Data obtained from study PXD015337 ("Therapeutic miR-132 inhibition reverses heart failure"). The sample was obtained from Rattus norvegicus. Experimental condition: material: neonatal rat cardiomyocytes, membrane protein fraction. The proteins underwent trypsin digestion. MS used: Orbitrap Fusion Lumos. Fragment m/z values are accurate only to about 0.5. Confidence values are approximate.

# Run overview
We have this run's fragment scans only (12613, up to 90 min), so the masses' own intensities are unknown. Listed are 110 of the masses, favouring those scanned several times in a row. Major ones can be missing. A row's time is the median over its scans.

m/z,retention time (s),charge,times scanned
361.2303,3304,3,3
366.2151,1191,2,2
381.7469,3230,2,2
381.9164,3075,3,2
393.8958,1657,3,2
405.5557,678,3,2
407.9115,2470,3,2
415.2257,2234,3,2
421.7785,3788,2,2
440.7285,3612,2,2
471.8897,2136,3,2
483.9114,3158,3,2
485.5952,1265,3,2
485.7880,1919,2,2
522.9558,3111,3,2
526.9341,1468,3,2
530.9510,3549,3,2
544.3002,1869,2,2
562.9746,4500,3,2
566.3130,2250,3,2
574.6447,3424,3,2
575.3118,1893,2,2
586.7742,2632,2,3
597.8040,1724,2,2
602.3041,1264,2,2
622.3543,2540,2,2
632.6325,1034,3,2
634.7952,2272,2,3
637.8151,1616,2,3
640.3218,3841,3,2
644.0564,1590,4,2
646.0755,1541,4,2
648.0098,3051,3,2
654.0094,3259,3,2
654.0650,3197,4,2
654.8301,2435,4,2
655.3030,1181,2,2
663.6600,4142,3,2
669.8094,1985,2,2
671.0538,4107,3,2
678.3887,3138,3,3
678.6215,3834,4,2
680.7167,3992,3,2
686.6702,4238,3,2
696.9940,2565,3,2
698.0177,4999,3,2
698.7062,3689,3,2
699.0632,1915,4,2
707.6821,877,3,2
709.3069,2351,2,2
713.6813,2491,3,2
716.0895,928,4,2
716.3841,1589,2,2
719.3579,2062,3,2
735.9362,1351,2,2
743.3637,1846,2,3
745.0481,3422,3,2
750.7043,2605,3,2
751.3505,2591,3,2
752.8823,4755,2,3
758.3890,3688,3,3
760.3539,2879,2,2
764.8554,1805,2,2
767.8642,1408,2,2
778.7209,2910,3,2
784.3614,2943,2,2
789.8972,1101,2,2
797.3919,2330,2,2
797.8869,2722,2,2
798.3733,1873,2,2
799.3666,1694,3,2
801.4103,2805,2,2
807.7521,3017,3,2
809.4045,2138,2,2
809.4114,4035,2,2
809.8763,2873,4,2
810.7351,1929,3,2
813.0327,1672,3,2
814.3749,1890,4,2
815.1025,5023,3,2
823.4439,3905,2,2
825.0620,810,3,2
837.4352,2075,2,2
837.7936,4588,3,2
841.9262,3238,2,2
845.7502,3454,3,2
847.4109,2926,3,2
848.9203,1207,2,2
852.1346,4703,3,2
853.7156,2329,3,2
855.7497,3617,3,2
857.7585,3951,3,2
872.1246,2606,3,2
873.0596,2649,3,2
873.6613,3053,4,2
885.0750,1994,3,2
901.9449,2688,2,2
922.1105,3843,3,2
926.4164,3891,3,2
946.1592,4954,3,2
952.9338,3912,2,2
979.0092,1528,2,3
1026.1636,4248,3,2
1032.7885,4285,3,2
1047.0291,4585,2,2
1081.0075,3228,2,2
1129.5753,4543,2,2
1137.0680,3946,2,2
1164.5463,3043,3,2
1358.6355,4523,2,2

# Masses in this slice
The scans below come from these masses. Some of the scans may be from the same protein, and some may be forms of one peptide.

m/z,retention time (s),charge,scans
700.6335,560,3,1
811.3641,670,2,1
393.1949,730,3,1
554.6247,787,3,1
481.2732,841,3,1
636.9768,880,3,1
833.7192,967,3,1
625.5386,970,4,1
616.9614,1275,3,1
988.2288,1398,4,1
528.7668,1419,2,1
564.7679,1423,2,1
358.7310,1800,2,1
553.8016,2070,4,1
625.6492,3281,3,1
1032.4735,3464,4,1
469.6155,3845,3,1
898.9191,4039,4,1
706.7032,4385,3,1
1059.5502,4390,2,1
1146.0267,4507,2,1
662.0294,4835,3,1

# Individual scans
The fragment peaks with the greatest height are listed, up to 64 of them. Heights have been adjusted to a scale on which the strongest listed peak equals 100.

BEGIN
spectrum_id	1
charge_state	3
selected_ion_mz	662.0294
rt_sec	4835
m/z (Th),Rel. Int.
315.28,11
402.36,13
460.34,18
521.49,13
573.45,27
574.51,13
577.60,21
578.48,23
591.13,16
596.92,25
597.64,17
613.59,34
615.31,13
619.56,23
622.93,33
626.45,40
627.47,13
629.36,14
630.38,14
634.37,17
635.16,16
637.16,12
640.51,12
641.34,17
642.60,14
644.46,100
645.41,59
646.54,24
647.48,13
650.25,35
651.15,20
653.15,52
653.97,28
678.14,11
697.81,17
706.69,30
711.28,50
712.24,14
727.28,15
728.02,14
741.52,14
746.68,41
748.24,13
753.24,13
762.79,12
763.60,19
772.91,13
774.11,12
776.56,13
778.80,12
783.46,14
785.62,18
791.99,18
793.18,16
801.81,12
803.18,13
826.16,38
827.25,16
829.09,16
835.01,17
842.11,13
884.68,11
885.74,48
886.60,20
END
Plausible peptides:
1. TLLADDAQKLDNLLGEVR (98%)
Protein: Microtubule-actin cross-linking factor 1 (Macf1, D3ZHV2)
Fragment annotation:
885.74 → y16^2
650.25 → b12^2
706.69 → b13^2
573.45 → y5
460.34 → y4
829.09 → y15^2
629.36 → b6
574.51 → y5+i

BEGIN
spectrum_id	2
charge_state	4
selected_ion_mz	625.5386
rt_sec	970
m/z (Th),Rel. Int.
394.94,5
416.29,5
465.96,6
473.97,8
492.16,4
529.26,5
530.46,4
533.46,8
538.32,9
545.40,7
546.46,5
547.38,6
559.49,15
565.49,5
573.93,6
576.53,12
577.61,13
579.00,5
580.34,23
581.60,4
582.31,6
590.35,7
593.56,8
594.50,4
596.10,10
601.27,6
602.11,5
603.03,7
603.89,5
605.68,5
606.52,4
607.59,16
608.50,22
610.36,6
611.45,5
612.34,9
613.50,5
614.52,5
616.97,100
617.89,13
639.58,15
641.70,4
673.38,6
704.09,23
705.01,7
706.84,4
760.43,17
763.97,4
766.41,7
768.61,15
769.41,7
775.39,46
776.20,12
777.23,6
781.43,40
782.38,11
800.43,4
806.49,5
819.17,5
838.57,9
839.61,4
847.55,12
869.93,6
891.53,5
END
Plausible peptides:
1. SASKSESEGTEESMETLQKPSEK (98%)
Protein: Nucleolar RNA helicase 2 (Ddx21, Q3B8Q1)
Fragment annotation:
781.43 → y21^3
704.09 → y12^2
608.50 → y16^3
639.58 → y11^2
768.61 → y13^2
847.55 → y15^2
596.10 → y10^2
538.32 → b11-H2O^2
838.57 → y15-H2O^2
590.35 → b6
806.49 → b8

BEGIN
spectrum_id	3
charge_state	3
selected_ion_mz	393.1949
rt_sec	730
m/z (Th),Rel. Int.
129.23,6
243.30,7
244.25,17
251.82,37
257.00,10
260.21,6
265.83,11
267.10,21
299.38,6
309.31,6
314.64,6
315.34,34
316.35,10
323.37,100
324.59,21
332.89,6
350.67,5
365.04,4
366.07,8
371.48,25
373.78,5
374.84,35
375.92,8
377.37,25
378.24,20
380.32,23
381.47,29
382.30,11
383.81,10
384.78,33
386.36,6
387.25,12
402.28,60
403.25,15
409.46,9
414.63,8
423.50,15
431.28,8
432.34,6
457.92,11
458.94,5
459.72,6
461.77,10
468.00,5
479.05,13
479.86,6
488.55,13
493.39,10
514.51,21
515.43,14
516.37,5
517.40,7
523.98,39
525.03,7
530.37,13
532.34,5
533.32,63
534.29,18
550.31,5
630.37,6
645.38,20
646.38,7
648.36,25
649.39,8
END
Plausible peptides:
1. MKGNVDMSAPK (99%)
Protein: AHNAK nucleoprotein (Ahnak, A0ABK0LFP9)
Fragment annotation:
323.37 → b6^2
533.32 → y5
402.28 → y4
523.98 → y10^2
315.34 → y3
648.36 → y6
645.38 → b6
534.29 → y5+i
244.25 → y2
403.25 → y4+i
530.37 → b5
265.83 → b5^2
649.39 → y6+i
646.38 → b6+i
260.21 → b2
630.37 → y6-H2O

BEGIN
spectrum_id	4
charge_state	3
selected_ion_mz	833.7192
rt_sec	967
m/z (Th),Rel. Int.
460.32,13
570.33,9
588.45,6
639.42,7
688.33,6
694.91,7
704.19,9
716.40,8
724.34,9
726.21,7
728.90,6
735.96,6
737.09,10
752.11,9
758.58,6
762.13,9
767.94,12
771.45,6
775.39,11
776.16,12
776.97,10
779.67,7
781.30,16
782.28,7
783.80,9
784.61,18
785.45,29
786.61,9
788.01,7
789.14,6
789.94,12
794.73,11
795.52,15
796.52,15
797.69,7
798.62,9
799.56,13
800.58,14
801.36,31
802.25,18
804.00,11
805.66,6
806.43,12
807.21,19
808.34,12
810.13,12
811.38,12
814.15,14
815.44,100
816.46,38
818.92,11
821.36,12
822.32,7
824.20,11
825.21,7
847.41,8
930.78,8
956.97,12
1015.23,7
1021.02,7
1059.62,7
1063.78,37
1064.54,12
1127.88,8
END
The same neutral mass as scan 2, in a different charge state and at about the same time. Shared peaks include that scan's b8, y11^2, y12^2, y15^2 and y21^3.
Plausible peptides:
1. SASKSESEGTEESMETLQKPSEK (99%)
Protein: Nucleolar RNA helicase 2 (Ddx21, Q3B8Q1)
Fragment annotation:
1063.78 → y19^2
785.45 → b15^2
781.30 → y21^3
460.32 → y4
806.43 → b8
811.38 → y7-H2O
818.92 → y14^2
704.19 → y12^2
570.33 → y5-H2O
847.41 → y15^2
716.40 → y6
639.42 → y11^2
1059.62 → y9
588.45 → y5

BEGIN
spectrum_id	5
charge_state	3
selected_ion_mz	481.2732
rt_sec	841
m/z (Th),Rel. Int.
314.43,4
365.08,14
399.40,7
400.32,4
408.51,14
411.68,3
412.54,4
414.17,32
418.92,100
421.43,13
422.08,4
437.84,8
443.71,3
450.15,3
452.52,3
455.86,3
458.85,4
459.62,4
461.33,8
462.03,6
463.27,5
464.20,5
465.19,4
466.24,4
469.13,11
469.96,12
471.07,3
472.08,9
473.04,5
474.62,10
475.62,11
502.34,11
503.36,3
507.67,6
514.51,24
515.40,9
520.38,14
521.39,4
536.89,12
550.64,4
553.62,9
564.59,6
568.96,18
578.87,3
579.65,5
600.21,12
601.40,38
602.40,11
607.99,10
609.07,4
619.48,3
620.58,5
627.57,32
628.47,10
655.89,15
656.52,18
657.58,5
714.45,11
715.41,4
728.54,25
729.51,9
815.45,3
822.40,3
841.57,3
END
Plausible peptides:
1. RGC[+57.0215]AGVITLNRPK (99%)
Protein: 3-hydroxyisobutyryl-CoA hydrolase, mitochondrial (Hibch, Q5XIE6)
Fragment annotation:
601.40 → b6
627.57 → y5
728.54 → y6
514.51 → y4
365.08 → y6^2
408.51 → b8^2
421.43 → y7^2
600.21 → b11^2
602.40 → b6+i
714.45 → b7
502.34 → b5
475.62 → precursor-H2O^3
628.47 → y5+i
515.40 → y4+i
729.51 → y6+i
715.41 → b7+i
841.57 → y7
815.45 → b8
503.36 → b5+i

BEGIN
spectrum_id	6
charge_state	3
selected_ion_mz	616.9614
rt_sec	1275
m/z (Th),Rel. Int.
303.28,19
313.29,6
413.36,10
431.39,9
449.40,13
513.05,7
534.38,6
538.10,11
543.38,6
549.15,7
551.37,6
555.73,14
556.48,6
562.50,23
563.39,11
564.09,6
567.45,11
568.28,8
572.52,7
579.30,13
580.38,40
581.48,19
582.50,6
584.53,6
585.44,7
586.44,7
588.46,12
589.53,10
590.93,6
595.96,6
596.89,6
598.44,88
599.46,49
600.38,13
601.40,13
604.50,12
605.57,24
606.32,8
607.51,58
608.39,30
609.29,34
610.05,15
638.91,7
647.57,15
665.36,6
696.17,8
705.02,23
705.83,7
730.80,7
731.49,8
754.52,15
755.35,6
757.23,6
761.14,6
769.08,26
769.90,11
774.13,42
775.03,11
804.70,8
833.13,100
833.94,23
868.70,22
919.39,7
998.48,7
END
Plausible peptides:
1. LAGAQDSMC[+57.0215]QQIKDQR (99%)
Protein: Huntingtin interacting protein 1 (Hip1, A0ABK0LGQ7)
Fragment annotation:
833.13 → y14^2
774.13 → b14^2
769.08 → y12^2
705.02 → y11^2
868.70 → y15^2
303.28 → y2
647.57 → y10^2
555.73 → y14^3
804.70 → y13^2
313.29 → b4

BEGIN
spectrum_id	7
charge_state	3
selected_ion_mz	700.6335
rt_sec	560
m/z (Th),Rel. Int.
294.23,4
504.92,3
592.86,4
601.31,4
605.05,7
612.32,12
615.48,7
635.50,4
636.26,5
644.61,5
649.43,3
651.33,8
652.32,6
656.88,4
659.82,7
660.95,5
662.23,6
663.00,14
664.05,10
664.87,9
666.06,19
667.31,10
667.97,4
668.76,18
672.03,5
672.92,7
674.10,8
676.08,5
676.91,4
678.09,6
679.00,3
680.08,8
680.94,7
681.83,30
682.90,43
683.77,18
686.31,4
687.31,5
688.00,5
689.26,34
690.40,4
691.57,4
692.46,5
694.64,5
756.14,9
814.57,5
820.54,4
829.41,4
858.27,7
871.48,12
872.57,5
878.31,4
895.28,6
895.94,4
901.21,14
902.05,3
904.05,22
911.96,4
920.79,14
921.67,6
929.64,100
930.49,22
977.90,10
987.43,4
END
Plausible peptides:
1. NKGSSNC[+57.0215]EGGTHGYNNEFK (99%)
Protein: Ectonucleotide pyrophosphatase/phosphodiesterase family member 3 (Enpp3, P97675)
Fragment annotation:
929.64 → y17^2
904.05 → b17^2
663.00 → y18^3
901.21 → y16^2
871.48 → y7
612.32 → y11^2
651.33 → y5
872.57 → y7+i
294.23 → y2

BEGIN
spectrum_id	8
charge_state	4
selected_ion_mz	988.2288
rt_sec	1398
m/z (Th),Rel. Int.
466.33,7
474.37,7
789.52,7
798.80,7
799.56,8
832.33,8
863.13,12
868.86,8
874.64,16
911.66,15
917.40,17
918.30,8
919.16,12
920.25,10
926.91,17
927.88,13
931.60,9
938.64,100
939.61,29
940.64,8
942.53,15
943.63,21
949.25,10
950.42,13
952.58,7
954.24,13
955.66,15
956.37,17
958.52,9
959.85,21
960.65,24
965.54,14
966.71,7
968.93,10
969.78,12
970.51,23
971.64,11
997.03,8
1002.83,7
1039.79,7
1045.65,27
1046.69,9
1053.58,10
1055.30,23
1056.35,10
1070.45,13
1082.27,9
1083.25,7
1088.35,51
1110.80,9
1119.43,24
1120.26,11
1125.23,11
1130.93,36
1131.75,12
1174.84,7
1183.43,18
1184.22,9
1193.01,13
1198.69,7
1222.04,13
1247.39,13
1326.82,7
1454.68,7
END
Plausible peptides:
1. GSTSNVQQRQQQQQQQQQQQQQQQQQQQPDLSK (60%)
Protein: Glucocorticoid receptor (Nr3c1, P06536), if the peptide is right
Fragment annotation:
943.63 → y8
919.16 → b16-H2O^2
1053.58 → y9-H2O
958.52 → b9

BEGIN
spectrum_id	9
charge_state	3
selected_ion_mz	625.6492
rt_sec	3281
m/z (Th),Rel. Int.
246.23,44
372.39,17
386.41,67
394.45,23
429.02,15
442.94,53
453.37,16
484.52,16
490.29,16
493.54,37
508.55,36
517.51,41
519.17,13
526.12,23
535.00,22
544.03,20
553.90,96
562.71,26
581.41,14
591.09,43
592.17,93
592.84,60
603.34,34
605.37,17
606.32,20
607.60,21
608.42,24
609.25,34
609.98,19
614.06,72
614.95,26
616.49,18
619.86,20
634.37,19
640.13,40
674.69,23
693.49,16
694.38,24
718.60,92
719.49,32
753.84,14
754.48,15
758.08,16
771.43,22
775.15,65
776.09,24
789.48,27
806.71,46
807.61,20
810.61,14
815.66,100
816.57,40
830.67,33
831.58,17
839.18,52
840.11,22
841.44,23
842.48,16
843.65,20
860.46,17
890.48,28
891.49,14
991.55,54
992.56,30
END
Plausible peptides:
1. TPQISMSDIDLNMKGPK (90%)
Protein: AHNAK nucleoprotein (Ahnak, A0ABK0LFP9)
Fragment annotation:
592.17 → y16^3 or b11-H2O^2
718.60 → y13^2
775.15 → y14^2
839.18 → y15^2
508.55 → y9^2
609.25 → y11^2
394.45 → y7^2
619.86 → precursor-H2O^3
860.46 → b8

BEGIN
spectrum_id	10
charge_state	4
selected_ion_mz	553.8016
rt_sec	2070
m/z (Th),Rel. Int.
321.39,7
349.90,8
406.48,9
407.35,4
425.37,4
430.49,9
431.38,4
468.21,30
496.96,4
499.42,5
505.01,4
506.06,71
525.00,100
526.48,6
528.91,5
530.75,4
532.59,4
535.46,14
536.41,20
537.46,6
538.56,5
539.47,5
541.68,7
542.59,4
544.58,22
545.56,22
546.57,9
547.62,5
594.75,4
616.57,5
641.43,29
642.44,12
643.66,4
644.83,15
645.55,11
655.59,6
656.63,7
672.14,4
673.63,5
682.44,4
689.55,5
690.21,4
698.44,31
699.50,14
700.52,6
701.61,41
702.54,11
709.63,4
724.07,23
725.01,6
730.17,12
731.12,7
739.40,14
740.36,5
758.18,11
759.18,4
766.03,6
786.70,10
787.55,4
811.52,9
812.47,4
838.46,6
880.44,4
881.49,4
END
Plausible peptides:
1. HRLTHGDSPSEALIGPLGQVK (99%)
Protein: Extended synaptotagmin-1 (Esyt1, Q9Z1X1)
Fragment annotation:
525.00 → b15^3
506.06 → b14^3
701.61 → b13^2
698.44 → y7 or y14^2
468.21 → b13^3
641.43 → y6
544.58 → y5
644.83 → b12^2
642.44 → y6+i
758.18 → b14^2
786.70 → b15^2
811.52 → y8
430.49 → b12^3
406.48 → y8^2
349.90 → y7^2
812.47 → y8+i

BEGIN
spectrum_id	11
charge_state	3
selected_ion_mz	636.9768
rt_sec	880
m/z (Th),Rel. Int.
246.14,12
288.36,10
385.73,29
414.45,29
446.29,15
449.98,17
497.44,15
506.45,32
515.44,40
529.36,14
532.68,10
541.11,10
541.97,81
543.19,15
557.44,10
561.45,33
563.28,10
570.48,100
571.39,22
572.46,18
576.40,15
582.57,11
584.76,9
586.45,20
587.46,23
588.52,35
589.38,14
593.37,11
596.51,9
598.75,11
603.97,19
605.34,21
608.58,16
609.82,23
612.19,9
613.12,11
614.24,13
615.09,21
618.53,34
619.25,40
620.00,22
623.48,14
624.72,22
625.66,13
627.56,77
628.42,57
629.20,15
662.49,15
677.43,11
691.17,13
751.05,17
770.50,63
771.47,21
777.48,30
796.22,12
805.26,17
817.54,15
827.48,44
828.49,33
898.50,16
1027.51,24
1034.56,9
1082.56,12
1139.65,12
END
Plausible peptides: unassigned

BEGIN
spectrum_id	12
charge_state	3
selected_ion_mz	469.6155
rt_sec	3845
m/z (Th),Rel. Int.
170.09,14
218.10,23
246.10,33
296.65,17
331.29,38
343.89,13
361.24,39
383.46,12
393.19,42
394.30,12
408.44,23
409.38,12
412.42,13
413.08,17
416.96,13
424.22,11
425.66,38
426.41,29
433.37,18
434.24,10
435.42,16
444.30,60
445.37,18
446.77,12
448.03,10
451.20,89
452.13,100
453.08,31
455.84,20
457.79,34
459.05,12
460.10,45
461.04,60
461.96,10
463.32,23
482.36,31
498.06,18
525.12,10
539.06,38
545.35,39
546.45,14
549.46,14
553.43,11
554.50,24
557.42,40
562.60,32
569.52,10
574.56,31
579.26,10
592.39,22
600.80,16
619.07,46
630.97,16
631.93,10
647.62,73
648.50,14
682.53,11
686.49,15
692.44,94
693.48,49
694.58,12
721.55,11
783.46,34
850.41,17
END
Plausible peptides:
1. LHVLEEELLALK (99%)
Protein: 3-hydroxyisobutyryl-CoA hydrolase, mitochondrial (Hibch, Q5XIE6)
Fragment annotation:
647.62 → y11^2
444.30 → y4
557.42 → y5
361.24 → b6^2
331.29 → y3
425.66 → b7^2
539.06 → b9^2
574.56 → b10^2
482.36 → b8^2
463.32 → b4
408.44 → y7^2
592.39 → b5
445.37 → y4+i
296.65 → b5^2
850.41 → b7
630.97 → b11^2
686.49 → y6
416.96 → b7-H2O^2
343.89 → y6^2
721.55 → b6
579.26 → y10^2

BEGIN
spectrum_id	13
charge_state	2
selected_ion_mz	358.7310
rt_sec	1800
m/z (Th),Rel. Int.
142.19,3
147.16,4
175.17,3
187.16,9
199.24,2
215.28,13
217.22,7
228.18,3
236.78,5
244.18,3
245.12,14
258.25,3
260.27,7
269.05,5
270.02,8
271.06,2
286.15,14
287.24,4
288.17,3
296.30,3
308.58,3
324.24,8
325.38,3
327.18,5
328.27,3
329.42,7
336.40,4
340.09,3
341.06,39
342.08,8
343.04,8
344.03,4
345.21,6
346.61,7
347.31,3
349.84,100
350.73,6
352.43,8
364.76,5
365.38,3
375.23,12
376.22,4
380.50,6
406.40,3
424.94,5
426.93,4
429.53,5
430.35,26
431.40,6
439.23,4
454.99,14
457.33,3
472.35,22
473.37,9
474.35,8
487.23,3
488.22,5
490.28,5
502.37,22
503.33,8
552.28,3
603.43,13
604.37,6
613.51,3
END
Plausible peptides: no confident match

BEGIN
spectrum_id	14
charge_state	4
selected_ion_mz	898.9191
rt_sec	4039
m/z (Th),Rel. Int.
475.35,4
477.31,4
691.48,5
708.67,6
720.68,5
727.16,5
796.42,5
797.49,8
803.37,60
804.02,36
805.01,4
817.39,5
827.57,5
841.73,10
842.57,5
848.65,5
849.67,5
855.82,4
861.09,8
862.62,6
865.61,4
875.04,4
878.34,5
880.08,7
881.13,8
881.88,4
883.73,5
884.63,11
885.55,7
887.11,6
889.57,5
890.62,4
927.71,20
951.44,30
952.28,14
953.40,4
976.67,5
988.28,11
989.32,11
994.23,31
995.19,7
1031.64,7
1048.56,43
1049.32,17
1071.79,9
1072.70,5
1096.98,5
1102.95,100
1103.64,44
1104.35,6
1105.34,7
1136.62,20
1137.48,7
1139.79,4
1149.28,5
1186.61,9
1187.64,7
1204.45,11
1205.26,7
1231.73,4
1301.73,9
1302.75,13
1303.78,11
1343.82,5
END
Plausible peptides:
1. WTYYQAEEDPGREQTGLEAHSLGLDTTSYFK (99%)
Protein: Lanosterol synthase (Lss, P48450)
Fragment annotation:
1102.95 → y29^3
803.37 → y22^3
1048.56 → y28^3
994.23 → y27^3
951.44 → y26^3
1136.62 → y30^3
927.71 → y25^3 or b15^2
884.63 → y24^3
1204.45 → y22^2
841.73 → y15^2 or y23^3
1071.79 → b8
1186.61 → b9
1031.64 → y9
1187.64 → b9+i
1072.70 → b8+i
796.42 → b6-NH3
1231.73 → y11

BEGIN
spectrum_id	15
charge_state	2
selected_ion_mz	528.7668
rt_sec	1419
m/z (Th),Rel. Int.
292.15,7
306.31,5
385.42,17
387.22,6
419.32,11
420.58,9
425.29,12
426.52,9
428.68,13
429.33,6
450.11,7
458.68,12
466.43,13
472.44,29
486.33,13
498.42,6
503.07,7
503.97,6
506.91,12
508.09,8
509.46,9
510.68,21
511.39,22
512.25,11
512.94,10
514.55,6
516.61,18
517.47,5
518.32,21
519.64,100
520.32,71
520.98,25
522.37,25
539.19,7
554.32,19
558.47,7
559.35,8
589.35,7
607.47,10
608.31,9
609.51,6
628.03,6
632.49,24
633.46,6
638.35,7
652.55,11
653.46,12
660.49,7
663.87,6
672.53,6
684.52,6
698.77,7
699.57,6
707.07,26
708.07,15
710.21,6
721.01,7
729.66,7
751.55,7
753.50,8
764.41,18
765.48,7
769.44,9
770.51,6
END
Plausible peptides:
1. [+42.0106]-ASSHNVLMR (99%)
Protein: 3'(2'),5'-bisphosphate nucleotidase 1 (Bpnt1, Q9Z1N4)
Fragment annotation:
519.64 → precursor-H2O^2
472.44 → y8^2
522.37 → b5-NH3
632.49 → y5
518.32 → y4
385.42 → y6^2
425.29 → b4
419.32 → y3
769.44 → y6
638.35 → b6
539.19 → b5
633.46 → y5+i
770.51 → y6+i
306.31 → y2

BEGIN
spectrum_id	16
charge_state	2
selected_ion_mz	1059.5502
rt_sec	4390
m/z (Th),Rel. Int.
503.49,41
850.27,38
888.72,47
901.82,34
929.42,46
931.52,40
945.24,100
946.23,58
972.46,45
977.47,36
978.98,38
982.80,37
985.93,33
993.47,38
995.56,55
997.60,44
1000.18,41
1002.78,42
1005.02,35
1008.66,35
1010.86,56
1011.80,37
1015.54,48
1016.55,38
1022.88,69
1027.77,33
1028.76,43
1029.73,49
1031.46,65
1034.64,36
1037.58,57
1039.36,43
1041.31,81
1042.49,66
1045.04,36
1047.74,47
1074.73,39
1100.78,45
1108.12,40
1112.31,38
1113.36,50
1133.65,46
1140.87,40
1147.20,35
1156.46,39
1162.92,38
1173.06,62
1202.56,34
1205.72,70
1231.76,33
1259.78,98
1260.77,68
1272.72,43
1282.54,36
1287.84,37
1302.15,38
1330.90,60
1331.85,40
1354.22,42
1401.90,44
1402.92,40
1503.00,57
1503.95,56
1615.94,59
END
Plausible peptides:
1. NDMAALTAAGKEVMIVGIGEK (99%)
Protein: ATP synthase F(1) complex subunit gamma, mitochondrial (Atp5f1c, P35435)
Fragment annotation:
945.24 → y19^2
1259.78 → y12
1260.77 → y12+i
1330.90 → y13
1615.94 → y16
1503.00 → y15
1503.95 → y15+i
1401.90 → y14
1272.72 → b13
1002.78 → y20^2
503.49 → y5
1331.85 → y13+i
1402.92 → y14+i
1074.73 → y10
1202.56 → y11

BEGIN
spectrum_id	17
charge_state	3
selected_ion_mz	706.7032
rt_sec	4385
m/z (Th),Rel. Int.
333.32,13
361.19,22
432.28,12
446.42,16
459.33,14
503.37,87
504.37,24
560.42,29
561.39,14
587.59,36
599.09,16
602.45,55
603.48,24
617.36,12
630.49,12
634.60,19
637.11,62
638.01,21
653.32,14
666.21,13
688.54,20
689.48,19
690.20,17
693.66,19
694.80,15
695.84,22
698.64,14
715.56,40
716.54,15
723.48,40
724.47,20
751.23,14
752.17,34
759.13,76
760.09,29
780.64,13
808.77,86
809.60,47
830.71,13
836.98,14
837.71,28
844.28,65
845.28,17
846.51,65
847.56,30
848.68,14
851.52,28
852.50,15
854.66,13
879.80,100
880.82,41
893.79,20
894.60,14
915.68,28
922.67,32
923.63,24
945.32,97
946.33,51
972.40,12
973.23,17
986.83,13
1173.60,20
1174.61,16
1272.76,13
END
Same neutral mass as scan 16, in a different charge state and at about the same time. The peaks in common include scan 16's b13, y5 and y19^2.
Plausible peptides:
1. NDMAALTAAGKEVMIVGIGEK (99%)
Protein: ATP synthase F(1) complex subunit gamma, mitochondrial (Atp5f1c, P35435)
Fragment annotation:
879.80 → y18^2
945.32 → y19^2
503.37 → y5
808.77 → y16^2 or b16^2
759.13 → b15^2
846.51 → y8
844.28 → y17^2
637.11 → b13^2
602.45 → y6
715.56 → y7
587.59 → b12^2
752.17 → y15^2
847.56 → y8+i
603.48 → y6+i
504.37 → y5+i
361.19 → b3
893.79 → b18^2
1173.60 → b12
446.42 → y4
1174.61 → b12+i
716.54 → y7+i
836.98 → b17^2
986.83 → b20^2
666.21 → y13^2
333.32 → y3
1272.76 → b13
630.49 → y12^2 or y19^3
432.28 → b4

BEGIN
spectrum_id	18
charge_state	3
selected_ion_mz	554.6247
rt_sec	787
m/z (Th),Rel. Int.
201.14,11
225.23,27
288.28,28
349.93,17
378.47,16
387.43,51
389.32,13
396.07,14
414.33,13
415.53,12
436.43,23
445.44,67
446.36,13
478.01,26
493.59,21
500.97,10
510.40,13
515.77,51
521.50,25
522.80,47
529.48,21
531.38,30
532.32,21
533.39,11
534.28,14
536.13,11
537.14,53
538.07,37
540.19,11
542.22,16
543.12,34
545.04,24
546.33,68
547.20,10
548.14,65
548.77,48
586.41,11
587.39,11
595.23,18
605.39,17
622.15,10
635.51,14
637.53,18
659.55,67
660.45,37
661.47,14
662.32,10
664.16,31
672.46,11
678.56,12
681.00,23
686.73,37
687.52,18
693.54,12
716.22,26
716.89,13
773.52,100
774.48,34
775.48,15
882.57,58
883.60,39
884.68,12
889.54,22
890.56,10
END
Plausible peptides:
1. RGGPYKTEPATDLTR (98%)
Protein: Lanosterol synthase (Lss, P48450)
Fragment annotation:
773.52 → y7
659.55 → b6
445.44 → b8^2
387.43 → y7^2
548.77 → precursor-H2O^3
660.45 → b6+i
774.48 → y7+i
531.38 → b5
889.54 → b8
529.48 → b10^2
637.53 → b12^2
605.39 → y5
389.32 → y3
587.39 → y5-H2O
890.56 → b8+i

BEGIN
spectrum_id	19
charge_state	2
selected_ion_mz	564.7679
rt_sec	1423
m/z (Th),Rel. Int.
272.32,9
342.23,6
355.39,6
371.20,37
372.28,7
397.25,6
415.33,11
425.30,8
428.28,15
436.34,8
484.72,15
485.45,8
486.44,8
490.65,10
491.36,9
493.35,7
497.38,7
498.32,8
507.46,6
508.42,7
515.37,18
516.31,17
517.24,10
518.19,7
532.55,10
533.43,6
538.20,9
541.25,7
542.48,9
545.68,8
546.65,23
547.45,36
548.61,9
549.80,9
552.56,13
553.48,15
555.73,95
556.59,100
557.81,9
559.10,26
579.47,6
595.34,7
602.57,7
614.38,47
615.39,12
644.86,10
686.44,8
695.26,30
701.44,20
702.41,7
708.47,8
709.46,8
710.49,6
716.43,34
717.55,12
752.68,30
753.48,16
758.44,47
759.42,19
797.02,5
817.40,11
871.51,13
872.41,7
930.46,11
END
Plausible peptides:
1. C[+57.0215]PLGSPMNPR (99%)
Protein: Endothelin-converting enzyme 1 (Ece1, P42893)
Fragment annotation:
555.73 → precursor-H2O^2
758.44 → y7
614.38 → y5
371.20 → b3
701.44 → y6
759.42 → y7+i
515.37 → b5
428.28 → b4
871.51 → y8
615.39 → y5+i
272.32 → y2
436.34 → y8^2
702.41 → y6+i
497.38 → b5-H2O
372.28 → b3+i
595.34 → b6-NH3
872.41 → y8+i

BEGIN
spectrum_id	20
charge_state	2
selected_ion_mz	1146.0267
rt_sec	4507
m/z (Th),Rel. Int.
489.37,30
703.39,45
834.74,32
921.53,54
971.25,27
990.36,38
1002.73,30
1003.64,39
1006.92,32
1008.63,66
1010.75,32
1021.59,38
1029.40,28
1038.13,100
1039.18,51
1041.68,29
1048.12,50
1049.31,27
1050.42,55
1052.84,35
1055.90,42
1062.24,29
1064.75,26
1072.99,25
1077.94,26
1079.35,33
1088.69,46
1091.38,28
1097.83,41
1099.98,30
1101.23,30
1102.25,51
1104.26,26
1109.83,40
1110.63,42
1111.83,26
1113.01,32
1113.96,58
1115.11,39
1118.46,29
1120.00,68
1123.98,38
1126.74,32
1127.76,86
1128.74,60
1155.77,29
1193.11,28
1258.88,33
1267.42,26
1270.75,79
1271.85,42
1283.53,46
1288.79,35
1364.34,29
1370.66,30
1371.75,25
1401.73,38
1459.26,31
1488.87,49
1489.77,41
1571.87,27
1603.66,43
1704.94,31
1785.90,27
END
Plausible peptides:
1. SQIEETDSMDFSSMTLTQIK (99%)
Protein: Huntingtin interacting protein 1 (Hip1, A0ABK0LGQ7)
Fragment annotation:
1270.75 → y11
1008.63 → y9
921.53 → y8
1488.87 → y13
1283.53 → b11
703.39 → y6
1603.66 → y14
1271.85 → y11+i
1489.77 → y13+i
1401.73 → y12
1021.59 → b9
834.74 → y7
1704.94 → y15
489.37 → y4
1370.66 → b12
1118.46 → b10-H2O
1155.77 → y10
1029.40 → y18-H2O^2
1785.90 → b16-NH3
1371.75 → b12+i

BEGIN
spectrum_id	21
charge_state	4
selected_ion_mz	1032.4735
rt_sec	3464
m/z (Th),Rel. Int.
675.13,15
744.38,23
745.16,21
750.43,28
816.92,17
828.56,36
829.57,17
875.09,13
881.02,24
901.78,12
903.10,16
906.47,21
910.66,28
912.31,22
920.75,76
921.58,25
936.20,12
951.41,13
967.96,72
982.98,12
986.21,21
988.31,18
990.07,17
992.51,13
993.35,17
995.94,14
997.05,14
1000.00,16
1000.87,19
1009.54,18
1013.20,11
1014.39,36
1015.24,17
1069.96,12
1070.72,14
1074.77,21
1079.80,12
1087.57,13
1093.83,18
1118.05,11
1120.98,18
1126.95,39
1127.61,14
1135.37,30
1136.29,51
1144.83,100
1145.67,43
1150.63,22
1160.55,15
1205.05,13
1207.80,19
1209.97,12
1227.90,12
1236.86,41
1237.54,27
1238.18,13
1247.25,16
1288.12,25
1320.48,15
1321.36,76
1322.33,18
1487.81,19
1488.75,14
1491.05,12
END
Plausible peptides:
1. RLC[+57.0215]AADYVPYGHESTVYSSMPSPAPIENQGVADSSNEK (90%)
Protein: von Willebrand factor A domain-containing protein 5A (Vwa5a, Q75WE7)
Fragment annotation:
1144.83 → b20^2
920.75 → y18^2
1236.86 → b22^2
1126.95 → b31^3
828.56 → y16^2
750.43 → y7
910.66 → b16^2
906.47 → y9
986.21 → y19^2
1487.81 → y14
1488.75 → y14+i

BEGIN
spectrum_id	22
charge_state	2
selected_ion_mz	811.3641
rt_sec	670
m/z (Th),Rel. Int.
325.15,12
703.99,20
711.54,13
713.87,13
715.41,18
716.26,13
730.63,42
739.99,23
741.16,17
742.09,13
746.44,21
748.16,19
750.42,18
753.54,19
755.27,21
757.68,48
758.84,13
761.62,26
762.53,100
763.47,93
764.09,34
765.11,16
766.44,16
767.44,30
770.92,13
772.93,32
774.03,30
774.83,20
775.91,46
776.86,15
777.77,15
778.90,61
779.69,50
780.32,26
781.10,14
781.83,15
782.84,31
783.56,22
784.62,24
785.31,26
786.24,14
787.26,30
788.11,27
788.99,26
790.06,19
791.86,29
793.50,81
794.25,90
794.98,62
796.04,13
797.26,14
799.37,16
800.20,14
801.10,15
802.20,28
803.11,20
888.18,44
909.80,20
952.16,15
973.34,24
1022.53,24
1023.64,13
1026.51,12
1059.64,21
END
Plausible peptides:
1. VTAEAQGSQEAC[+57.0215]AGSR (90%)
Protein: Tumor necrosis factor receptor superfamily member 1B (Tnfrsf1b, Q80WY6)
Fragment annotation:
1022.53 → y10
750.42 → y7
1023.64 → y10+i
711.54 → y14^2

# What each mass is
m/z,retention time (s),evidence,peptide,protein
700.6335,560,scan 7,NKGSSNC[+57.0215]EGGTHGYNNEFK,Enpp3
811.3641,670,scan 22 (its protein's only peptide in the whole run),VTAEAQGSQEAC[+57.0215]AGSR,Tnfrsf1b (rests on one peptide)
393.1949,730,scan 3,MKGNVDMSAPK,Ahnak
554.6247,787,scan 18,RGGPYKTEPATDLTR,Lss
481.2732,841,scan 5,RGC[+57.0215]AGVITLNRPK,Hibch
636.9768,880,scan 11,no label,-
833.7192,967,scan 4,SASKSESEGTEESMETLQKPSEK,Ddx21
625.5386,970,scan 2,SASKSESEGTEESMETLQKPSEK,Ddx21
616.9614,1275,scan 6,LAGAQDSMC[+57.0215]QQIKDQR,Hip1
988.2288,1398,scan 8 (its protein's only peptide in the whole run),GSTSNVQQRQQQQQQQQQQQQQQQQQQQPDLSK (uncertain),"Nr3c1, if the peptide is right (rests on one peptide)"
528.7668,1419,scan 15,[+42.0106]-ASSHNVLMR,Bpnt1
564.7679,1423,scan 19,C[+57.0215]PLGSPMNPR,Ece1
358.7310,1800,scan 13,no label,-
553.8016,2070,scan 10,HRLTHGDSPSEALIGPLGQVK,Esyt1
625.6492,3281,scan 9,TPQISMSDIDLNMKGPK,Ahnak
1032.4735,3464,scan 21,RLC[+57.0215]AADYVPYGHESTVYSSMPSPAPIENQGVADSSNEK,Vwa5a
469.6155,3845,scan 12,LHVLEEELLALK,Hibch
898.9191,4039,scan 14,WTYYQAEEDPGREQTGLEAHSLGLDTTSYFK,Lss
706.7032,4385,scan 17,NDMAALTAAGKEVMIVGIGEK,Atp5f1c
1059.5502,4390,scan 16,NDMAALTAAGKEVMIVGIGEK,Atp5f1c
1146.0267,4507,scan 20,SQIEETDSMDFSSMTLTQIK,Hip1
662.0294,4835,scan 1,TLLADDAQKLDNLLGEVR,Macf1

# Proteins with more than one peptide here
- Scans 3 and 9: 2 peptides of AHNAK nucleoprotein (Ahnak, A0ABK0LFP9). These scans cover residues 1111-1121 and 4244-4260 of its 5678 residues.
- Scans 5 and 12: 2 peptides of 3-hydroxyisobutyryl-CoA hydrolase, mitochondrial (Hibch, Q5XIE6). These scans cover residues 42-54 and 221-232 of its 385 residues.
- Scans 6 and 20: 2 peptides of Huntingtin interacting protein 1 (Hip1, A0ABK0LGQ7). These scans cover residues 616-631 and 970-989 of its 1049 residues.
- Scans 14 and 18: 2 peptides of Lanosterol synthase (Lss, P48450). These scans cover residues 10-24 and 36-66 of its 733 residues.